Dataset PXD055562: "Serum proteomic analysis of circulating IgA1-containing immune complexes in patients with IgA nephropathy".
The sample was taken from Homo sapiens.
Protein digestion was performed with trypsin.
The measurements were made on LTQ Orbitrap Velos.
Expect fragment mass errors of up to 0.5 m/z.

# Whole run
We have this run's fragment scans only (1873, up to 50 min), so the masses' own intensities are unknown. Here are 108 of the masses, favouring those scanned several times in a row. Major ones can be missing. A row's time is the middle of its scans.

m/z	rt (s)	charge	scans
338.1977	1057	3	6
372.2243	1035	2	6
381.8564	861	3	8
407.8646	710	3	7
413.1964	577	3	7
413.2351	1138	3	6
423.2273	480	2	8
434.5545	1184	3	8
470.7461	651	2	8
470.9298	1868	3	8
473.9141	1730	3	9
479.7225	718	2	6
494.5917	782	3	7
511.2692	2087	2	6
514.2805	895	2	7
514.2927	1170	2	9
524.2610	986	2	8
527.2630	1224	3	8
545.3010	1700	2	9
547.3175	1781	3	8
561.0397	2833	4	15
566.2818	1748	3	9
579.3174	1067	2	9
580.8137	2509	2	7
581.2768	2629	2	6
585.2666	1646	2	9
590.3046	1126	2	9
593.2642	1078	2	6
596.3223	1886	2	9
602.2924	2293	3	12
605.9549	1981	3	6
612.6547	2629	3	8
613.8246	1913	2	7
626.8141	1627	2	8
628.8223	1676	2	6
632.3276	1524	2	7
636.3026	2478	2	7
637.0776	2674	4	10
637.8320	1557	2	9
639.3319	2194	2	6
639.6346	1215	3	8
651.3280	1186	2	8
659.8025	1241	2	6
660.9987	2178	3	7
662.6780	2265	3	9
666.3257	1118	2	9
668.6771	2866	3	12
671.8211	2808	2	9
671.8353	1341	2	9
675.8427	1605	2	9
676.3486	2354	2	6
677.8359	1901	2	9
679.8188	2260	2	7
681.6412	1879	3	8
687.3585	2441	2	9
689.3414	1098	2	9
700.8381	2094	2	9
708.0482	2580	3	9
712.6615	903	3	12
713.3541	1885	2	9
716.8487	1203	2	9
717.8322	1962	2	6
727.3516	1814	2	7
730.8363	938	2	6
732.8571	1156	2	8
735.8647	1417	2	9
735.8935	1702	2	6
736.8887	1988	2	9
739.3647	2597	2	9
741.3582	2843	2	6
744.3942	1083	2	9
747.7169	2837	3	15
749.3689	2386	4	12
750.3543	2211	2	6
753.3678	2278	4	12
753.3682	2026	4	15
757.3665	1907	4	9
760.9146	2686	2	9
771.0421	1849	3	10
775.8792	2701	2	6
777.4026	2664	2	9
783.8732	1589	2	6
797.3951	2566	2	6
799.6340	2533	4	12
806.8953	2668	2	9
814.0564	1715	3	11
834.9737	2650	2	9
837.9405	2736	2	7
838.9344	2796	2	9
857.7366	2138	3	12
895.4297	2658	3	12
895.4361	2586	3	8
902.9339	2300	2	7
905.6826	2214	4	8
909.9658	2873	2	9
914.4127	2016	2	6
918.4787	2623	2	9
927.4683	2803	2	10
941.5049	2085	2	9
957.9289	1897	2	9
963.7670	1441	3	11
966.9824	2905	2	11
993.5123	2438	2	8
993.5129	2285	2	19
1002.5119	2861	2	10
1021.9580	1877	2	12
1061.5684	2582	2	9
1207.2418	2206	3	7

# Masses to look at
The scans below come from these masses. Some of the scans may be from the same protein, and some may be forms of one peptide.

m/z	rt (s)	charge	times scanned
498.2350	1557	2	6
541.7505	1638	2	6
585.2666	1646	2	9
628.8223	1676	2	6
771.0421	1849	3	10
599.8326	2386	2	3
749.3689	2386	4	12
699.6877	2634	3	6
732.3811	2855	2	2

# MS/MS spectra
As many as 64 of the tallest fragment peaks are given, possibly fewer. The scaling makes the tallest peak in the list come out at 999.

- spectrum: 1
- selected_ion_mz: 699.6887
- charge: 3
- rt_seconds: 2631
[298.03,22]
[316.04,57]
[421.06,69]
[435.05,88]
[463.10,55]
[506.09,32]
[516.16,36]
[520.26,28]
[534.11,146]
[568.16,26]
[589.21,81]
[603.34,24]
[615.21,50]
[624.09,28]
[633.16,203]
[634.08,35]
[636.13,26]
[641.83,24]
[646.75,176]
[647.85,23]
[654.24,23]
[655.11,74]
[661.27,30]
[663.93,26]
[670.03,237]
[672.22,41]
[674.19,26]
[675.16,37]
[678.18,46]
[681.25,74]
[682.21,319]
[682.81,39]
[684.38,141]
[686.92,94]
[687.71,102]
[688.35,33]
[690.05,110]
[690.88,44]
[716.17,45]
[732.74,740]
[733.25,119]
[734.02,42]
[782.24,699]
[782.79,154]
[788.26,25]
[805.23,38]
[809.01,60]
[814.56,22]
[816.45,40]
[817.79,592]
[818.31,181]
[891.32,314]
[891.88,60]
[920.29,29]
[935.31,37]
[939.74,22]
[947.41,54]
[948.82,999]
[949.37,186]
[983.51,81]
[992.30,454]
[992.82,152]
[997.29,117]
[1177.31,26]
Proposed sequence: ISDFAVTADGNAFIGDIKDK 0.99
Source protein: Inter-alpha-trypsin inhibitor heavy chain H1 (ITIH1, P19827)
Peak assignments: y(18)++ = 948.82, y(14)++ = 732.74, y(15)++ = 782.24, y(16)++ = 817.79, y(19)++ = 992.30, y(13)++ = 682.21, y(17)++ = 891.32, b(6) or y(18)+++ = 633.16, y(12)++ or b(13)-H2O++ = 646.75, b(5) = 534.11, y(19)-H2O++ = 983.51, b(3) = 316.04, b(4) = 463.10, b(9) = 920.29

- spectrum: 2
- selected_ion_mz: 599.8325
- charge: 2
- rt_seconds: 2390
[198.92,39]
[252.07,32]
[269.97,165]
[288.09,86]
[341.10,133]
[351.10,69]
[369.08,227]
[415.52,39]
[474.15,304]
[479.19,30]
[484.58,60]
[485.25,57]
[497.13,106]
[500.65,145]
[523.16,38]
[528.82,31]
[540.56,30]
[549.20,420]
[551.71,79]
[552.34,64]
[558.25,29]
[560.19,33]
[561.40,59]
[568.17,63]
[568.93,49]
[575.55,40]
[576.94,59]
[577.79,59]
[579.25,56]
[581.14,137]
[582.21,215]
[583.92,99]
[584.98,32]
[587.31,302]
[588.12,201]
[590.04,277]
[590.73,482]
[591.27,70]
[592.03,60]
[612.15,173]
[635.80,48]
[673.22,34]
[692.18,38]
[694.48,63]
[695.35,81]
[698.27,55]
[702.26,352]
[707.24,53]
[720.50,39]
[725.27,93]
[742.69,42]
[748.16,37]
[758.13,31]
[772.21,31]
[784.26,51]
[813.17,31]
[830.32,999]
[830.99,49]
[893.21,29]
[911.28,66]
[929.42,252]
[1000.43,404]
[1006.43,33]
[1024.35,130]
Proposed sequence: TPAVQDLWLR 0.99
Source protein: Immunoglobulin delta heavy chain (P0DOX3) (or a close relative)
Peak assignments: y(6) = 830.32, precursor-H2O++ = 590.73, y(9)++ = 549.20, y(8) = 1000.43, y(5) = 702.26, y(3) = 474.15, y(4) = 587.31, y(7) = 929.42, b(4) = 369.08, b(6) = 612.15, b(3) = 269.97, y(8)++ = 500.65, a(4) = 341.10, b(9) = 1024.35, b(5) = 497.13, b(7) = 725.27, y(2) = 288.09, b(4)-H2O = 351.10, b(8) = 911.28, b(7)-H2O = 707.24, b(2) = 198.92, b(9)-H2O = 1006.43, b(3)-H2O = 252.07, b(5)-H2O = 479.19

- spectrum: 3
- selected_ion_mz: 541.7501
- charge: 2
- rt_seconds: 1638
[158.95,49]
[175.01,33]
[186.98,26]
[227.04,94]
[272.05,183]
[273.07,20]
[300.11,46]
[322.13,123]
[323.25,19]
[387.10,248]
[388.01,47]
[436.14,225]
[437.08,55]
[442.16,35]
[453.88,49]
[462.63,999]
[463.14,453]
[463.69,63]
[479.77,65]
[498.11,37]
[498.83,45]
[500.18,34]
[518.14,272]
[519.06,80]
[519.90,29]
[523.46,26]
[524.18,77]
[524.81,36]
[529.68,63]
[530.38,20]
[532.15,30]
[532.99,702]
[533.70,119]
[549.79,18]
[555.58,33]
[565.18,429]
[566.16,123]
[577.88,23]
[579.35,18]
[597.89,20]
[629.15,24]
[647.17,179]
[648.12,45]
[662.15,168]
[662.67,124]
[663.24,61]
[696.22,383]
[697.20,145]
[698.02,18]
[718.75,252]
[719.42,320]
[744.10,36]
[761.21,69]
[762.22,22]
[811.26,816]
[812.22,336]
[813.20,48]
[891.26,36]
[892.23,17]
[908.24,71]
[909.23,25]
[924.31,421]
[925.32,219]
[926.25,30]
Proposed sequence: SALDMENFR 0.99
Source protein: Inter-alpha-trypsin inhibitor heavy chain H2 (ITIH2, P19823)
Peak assignments: y(7)++ = 462.63, y(6) = 811.26, precursor-H2O++ = 532.99, y(4) = 565.18, y(7) = 924.31, y(5) = 696.22, y(6) 13C = 812.22, b(5) = 518.14, b(4) = 387.10, y(3) = 436.14, y(7) 13C = 925.32, b(3) = 272.05, b(6) = 647.17, y(5) 13C = 697.20, y(4) 13C = 566.16, y(2) = 322.13, precursor-NH3++ = 533.70, b(5) 13C = 519.06, b(8) = 908.24, b(7) = 761.21, y(3) 13C = 437.08, b(2) = 158.95, b(4) 13C = 388.01, b(6) 13C = 648.12, y(8)++ = 498.11, b(8)-NH3 = 891.26, b(5)-H2O = 500.18, y(1) = 175.01, b(8) 13C = 909.23, b(6)-H2O = 629.15, b(7) 13C = 762.22, b(8)-NH3 13C = 892.23

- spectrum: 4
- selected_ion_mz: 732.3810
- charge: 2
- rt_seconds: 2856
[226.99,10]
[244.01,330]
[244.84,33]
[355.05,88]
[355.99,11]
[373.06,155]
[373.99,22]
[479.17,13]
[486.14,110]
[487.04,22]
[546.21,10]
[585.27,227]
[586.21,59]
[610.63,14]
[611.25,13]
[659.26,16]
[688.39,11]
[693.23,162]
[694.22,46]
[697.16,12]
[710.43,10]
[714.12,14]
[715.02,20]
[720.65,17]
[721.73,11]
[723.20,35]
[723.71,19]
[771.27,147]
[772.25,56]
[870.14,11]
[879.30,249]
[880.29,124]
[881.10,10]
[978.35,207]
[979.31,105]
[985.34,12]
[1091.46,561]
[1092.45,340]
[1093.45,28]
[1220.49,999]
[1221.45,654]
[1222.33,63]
Proposed sequence: HLEVDVWVIEPQ 0.99
Source protein: Inter-alpha-trypsin inhibitor heavy chain H2 (ITIH2, P19823)
Peak assignments: b(10) = 1220.49, b(10) 13C = 1221.45, b(9) = 1091.46, b(9) 13C = 1092.45, y(2) = 244.01, b(7) = 879.30, y(5) = 585.27, b(8) = 978.35, b(6) = 693.23, y(3) = 373.06, y(6) = 771.27, b(7) 13C = 880.29, y(4) = 486.14, b(8) 13C = 979.31, y(3)-H2O = 355.05, y(5) 13C = 586.21, y(6) 13C = 772.25, b(6) 13C = 694.22, precursor-H2O++ = 723.20, y(3) 13C = 373.99, y(4) 13C = 487.04, b(4) = 479.17

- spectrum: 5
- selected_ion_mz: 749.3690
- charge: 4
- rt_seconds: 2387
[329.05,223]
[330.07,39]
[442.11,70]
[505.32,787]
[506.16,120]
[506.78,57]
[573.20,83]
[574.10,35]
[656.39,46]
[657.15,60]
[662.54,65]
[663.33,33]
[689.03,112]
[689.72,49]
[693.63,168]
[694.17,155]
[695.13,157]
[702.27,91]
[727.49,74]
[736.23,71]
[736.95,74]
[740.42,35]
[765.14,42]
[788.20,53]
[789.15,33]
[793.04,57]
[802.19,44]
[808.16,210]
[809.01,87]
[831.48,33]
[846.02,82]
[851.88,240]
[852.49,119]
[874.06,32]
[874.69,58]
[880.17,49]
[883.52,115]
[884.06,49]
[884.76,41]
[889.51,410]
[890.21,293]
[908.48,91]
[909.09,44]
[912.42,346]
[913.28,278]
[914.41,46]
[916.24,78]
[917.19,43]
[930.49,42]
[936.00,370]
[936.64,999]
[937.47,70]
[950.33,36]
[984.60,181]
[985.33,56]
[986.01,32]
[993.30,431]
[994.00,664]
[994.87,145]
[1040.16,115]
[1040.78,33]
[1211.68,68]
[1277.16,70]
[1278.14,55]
Proposed sequence: GMADQDGLKPTIDKPSEDSPPLEMLGPR 0.99
Source protein: Inter-alpha-trypsin inhibitor heavy chain H1 (ITIH1, P19827)
Peak assignments: y(9)++ = 505.32, b(19)++ = 993.30, b(25)+++ = 889.51, y(26)+++ = 936.00, y(8) = 912.42, b(24)+++ = 851.88, y(3) = 329.05, b(23)+++ = 808.16, b(19)-H2O++ = 984.60, y(19)+++ = 693.63, b(20)+++ = 695.13, b(17)-H2O++ or b(25)-H2O+++ = 883.52, y(19)++ = 1040.16, b(26)+++ = 908.48, y(6) = 702.27, y(5) = 573.20, b(9) = 916.24, y(4) = 442.11, b(24)++ = 1277.16, b(7)-H2O = 657.15, b(8) = 788.20, b(9) 13C = 917.19, y(5) 13C = 574.10, b(8) 13C = 789.15

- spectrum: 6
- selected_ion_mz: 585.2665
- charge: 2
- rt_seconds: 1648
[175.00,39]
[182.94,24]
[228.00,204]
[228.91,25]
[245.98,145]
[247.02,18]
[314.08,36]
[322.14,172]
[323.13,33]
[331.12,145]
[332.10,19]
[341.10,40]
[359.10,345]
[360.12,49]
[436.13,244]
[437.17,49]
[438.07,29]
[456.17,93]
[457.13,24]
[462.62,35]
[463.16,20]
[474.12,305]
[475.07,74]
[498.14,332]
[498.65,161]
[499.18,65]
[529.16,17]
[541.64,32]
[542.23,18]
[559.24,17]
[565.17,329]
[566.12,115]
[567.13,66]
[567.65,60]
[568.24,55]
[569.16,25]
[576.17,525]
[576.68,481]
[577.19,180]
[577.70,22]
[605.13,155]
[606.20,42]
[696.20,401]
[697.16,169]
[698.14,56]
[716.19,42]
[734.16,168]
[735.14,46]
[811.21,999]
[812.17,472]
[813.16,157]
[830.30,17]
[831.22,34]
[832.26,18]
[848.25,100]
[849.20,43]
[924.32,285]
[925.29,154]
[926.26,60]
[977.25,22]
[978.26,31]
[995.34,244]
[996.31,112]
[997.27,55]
Relative to scan 3, this peptide measures about 87.03 Da heavier. Recurring here: that scan's y(2), y(3), y(4), y(5), y(6), y(7), y(7)++ and y(8)++. Shifted by that mass: that scan's b(2) to 245.98 (b(3) here), b(3) to 359.10 (b(4) here), b(4) to 474.12 (b(5) here), b(5) to 605.13 (b(6) here), b(6) to 734.16 (b(7) here).
Proposed sequence: SSALDMENFR 0.99
Source protein: Inter-alpha-trypsin inhibitor heavy chain H2 (ITIH2, P19823)
Peak assignments: y(6) = 811.21, precursor-H2O++ = 576.17, y(6) 13C = 812.17, y(5) = 696.20, b(4) = 359.10, y(8)++ = 498.14, y(4) = 565.17, b(5) = 474.12, y(7) = 924.32, y(3) = 436.13, y(8) or b(9) = 995.34, b(3)-H2O = 228.00, y(2) = 322.14, y(5) 13C = 697.16, b(7) = 734.16, b(6) = 605.13, y(7) 13C = 925.29, a(4) = 331.12, b(3) = 245.98, y(4) 13C = 566.12, b(8) = 848.25, b(5)-H2O = 456.17, b(5) 13C = 475.07, b(4) 13C = 360.12, y(3) 13C = 437.17, b(7) 13C = 735.14, b(8) 13C = 849.20, b(7)-H2O = 716.19, b(6) 13C = 606.20, b(4)-H2O = 341.10, y(7)++ = 462.62, b(8)-NH3 = 831.22, y(9)++ = 541.64, b(8)-NH3 13C = 832.26, b(8)-H2O = 830.30

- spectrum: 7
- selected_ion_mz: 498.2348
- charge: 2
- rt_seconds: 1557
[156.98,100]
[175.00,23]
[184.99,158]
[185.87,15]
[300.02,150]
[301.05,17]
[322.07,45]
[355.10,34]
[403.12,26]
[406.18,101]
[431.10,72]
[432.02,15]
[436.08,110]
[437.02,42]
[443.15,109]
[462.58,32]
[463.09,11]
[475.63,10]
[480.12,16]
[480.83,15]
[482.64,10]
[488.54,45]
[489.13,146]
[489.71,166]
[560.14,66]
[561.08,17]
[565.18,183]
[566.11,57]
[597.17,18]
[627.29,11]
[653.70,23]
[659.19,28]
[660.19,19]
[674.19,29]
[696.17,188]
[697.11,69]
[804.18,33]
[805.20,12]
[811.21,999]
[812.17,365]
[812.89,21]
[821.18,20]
Against scan 3, the neutral mass is about 87.03 Da lighter. Shared peaks include that scan's y(1), y(2), y(3), y(4), y(5), y(6) and y(7)++. Moved by the same mass: scan 3's b(3) to 184.99 (b(2) here), b(4) to 300.02 (b(3) here), b(5) to 431.10 (b(4) here), b(6) to 560.14 (b(5) here), b(7) to 674.19 (b(6) here).
Proposed sequence: ALDMENFR 0.99
Source protein: Inter-alpha-trypsin inhibitor heavy chain H2 (ITIH2, P19823)
Peak assignments: y(6) = 811.21, y(6) 13C = 812.17, y(5) = 696.17, y(4) = 565.18, b(2) = 184.99, b(3) = 300.02, precursor-H2O++ = 489.13, y(3) = 436.08, y(6)++ = 406.18, a(2) or y(1)-H2O = 156.98, b(4) = 431.10, y(5) 13C = 697.11, b(5) = 560.14, y(4) 13C = 566.11, y(2) = 322.07, y(3) 13C = 437.02, b(7)-NH3 = 804.18, y(7)++ = 462.58, b(6) = 674.19, a(4) = 403.12, y(1) = 175.00, b(5) 13C = 561.08, b(4) 13C = 432.02, b(7)-NH3 13C = 805.20

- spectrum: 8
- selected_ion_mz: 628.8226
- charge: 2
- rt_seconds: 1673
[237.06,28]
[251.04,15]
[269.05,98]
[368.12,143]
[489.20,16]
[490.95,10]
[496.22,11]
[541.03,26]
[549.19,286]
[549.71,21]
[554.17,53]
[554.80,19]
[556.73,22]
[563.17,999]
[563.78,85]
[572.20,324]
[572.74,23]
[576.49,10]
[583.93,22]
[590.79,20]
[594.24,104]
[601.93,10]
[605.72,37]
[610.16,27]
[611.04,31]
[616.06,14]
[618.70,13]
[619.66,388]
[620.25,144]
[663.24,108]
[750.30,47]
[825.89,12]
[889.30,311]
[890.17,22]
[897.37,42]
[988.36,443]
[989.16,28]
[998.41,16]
Proposed sequence: SGNTFRPEVHL 0.99
Source protein: Immunoglobulin heavy constant alpha 1 (IGHA1, P01876) (or a close relative)
Peak assignments: b(10)++ = 563.17, b(9) = 988.36, precursor-H2O++ = 619.66, b(8) = 889.30, y(3) = 368.12, b(6) = 663.24, y(5) = 594.24, y(2) = 269.05, y(6) = 750.30, y(7) = 897.37, b(8) 13C = 890.17, y(9)++ = 556.73, y(2)-H2O = 251.04

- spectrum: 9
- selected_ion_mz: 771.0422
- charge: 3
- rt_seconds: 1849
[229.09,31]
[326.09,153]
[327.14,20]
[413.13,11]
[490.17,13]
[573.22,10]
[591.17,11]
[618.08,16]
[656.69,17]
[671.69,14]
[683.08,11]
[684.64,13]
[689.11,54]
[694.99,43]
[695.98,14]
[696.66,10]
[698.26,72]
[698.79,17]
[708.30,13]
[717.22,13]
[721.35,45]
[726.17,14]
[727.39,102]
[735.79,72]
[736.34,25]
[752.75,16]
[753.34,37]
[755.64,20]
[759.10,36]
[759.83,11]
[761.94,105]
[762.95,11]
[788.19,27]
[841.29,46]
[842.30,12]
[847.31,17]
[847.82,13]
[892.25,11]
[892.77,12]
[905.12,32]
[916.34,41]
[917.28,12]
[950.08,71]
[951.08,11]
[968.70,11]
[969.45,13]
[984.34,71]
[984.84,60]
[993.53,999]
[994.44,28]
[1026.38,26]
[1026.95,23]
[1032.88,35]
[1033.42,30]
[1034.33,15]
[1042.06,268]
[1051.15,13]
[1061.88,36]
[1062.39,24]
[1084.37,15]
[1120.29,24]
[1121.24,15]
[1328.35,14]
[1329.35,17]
Compared with scan 5, this peptide measures about 683.34 Da lighter. Recurring here: that scan's b(8), b(9) and b(19)++. Shifted by that mass, divided by the ion's charge: that scan's y(8) to 229.09 (y(2) here), y(19)++ to 698.26 (y(13)++ here).
Proposed sequence: GMADQDGLKPTIDKPSEDSPPL 0.99
Source protein: Inter-alpha-trypsin inhibitor heavy chain H1 (ITIH1, P19827)
Peak assignments: b(19)++ = 993.53, b(20)++ = 1042.06, y(3) = 326.09, y(14)++ = 761.94, y(13)++ = 698.26, b(14)++ = 735.79, b(18)++ = 950.08, b(19)-H2O++ = 984.34, y(8) = 841.29, b(9) = 916.34, y(14)-H2O++ = 753.34, y(20)++ = 1061.88, b(20)-H2O++ = 1032.88, y(17)++ = 905.12, y(2) = 229.09, b(8) = 788.19, y(19)++ = 1026.38, y(8) 13C = 842.30, b(9) 13C = 917.28

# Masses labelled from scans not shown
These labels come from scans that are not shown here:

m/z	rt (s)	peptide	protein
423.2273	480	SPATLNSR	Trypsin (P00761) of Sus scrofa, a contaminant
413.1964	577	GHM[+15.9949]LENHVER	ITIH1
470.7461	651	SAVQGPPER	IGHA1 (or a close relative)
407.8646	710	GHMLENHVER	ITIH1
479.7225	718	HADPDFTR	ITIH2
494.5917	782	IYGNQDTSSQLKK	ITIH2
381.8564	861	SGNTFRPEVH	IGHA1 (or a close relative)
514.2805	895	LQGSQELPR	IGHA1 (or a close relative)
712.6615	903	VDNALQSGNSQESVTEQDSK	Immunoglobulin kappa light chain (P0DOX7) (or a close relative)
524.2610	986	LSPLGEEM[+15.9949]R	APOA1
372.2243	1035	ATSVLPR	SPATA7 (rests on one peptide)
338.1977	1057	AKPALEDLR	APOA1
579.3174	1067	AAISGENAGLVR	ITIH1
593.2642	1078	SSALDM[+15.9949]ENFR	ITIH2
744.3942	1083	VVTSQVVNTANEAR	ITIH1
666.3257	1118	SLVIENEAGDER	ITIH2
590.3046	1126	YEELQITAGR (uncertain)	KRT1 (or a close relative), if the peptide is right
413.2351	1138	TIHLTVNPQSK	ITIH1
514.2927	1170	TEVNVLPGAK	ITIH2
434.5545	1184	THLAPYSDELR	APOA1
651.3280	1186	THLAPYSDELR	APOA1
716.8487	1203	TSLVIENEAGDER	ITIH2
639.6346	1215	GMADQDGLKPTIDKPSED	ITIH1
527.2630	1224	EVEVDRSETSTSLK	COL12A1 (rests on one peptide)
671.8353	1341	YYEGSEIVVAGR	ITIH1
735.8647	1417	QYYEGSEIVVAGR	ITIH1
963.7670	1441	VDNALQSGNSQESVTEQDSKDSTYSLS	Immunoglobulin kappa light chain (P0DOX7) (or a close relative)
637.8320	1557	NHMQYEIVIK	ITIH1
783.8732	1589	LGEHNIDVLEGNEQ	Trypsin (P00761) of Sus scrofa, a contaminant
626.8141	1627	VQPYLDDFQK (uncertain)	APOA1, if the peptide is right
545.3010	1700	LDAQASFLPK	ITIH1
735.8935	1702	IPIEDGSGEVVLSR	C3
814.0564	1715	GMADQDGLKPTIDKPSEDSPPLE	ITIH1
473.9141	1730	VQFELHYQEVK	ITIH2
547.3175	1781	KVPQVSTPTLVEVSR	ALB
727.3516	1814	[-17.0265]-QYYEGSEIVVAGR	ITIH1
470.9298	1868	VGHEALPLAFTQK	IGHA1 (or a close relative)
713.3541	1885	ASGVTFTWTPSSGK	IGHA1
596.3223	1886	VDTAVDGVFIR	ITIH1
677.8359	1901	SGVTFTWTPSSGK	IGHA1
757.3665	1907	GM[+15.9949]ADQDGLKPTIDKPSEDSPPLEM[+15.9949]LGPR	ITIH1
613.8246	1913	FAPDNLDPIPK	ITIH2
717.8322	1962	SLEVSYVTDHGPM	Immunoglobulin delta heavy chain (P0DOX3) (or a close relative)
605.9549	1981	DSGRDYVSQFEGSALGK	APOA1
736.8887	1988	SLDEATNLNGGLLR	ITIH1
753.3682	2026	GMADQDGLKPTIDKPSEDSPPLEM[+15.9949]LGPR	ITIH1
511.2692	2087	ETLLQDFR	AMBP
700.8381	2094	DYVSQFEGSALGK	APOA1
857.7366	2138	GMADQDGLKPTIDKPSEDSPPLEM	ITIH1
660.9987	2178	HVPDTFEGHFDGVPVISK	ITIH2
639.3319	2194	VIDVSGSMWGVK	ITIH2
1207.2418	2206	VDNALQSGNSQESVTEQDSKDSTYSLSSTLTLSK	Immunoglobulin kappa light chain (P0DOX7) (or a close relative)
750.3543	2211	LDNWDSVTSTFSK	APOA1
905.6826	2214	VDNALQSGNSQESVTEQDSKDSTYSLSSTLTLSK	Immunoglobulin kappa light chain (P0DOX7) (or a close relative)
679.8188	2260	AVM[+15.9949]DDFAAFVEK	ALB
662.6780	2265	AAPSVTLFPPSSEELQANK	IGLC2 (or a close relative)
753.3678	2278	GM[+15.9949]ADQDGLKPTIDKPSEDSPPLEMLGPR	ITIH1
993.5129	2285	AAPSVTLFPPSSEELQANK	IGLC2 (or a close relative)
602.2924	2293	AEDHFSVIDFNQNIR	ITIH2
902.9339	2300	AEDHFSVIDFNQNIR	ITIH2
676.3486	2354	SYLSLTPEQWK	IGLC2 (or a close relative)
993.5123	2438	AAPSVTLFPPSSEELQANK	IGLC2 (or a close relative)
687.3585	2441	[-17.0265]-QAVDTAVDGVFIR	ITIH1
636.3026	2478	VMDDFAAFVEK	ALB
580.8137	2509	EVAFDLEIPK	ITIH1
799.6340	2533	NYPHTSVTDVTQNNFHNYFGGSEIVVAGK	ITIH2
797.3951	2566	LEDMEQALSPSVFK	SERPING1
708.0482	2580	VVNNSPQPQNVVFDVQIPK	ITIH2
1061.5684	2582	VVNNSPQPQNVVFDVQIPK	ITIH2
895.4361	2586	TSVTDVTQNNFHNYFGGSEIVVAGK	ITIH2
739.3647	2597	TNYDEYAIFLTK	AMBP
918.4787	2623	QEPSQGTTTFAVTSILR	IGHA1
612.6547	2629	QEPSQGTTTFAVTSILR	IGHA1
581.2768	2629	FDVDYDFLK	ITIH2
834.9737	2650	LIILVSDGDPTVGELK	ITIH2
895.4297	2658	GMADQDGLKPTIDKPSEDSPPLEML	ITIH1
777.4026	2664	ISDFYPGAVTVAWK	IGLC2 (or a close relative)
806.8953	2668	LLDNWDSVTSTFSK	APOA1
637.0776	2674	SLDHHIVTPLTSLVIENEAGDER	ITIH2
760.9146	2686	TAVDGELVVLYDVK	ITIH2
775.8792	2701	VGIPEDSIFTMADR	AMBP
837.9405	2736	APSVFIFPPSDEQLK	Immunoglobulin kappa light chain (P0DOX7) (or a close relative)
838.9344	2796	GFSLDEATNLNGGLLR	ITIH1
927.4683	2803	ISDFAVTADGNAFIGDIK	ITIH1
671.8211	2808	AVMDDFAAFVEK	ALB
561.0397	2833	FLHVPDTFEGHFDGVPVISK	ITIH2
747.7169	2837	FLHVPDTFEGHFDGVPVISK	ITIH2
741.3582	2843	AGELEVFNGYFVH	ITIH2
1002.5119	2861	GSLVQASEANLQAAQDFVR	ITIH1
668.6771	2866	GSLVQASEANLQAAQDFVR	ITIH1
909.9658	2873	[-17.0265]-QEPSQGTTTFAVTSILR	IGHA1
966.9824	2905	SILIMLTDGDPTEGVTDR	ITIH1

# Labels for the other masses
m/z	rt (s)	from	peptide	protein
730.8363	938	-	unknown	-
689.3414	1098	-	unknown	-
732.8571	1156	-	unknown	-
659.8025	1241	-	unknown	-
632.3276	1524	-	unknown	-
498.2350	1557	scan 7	ALDMENFR	ITIH2
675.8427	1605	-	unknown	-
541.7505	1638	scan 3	SALDMENFR	ITIH2
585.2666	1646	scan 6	SSALDMENFR	ITIH2
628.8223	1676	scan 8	SGNTFRPEVHL	IGHA1 (or a close relative)
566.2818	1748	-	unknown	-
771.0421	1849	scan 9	GMADQDGLKPTIDKPSEDSPPL	ITIH1
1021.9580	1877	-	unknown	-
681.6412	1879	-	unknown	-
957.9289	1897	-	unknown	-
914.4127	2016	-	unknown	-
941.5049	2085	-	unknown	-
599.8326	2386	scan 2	TPAVQDLWLR	Immunoglobulin delta heavy chain (P0DOX3) (or a close relative)
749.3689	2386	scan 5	GMADQDGLKPTIDKPSEDSPPLEMLGPR	ITIH1
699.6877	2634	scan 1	ISDFAVTADGNAFIGDIKDK	ITIH1
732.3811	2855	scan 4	HLEVDVWVIEPQ	ITIH2

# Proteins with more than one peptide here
- Scans 1, 5 and 9: 3 peptides of Inter-alpha-trypsin inhibitor heavy chain H1 (ITIH1, P19827). These scans cover residues 97-116 and 613-640 of its 911 residues.
- Scans 3, 4, 6 and 7: 4 peptides of Inter-alpha-trypsin inhibitor heavy chain H2 (ITIH2, P19823). These scans cover residues 157-166 and 208-219 of its 946 residues.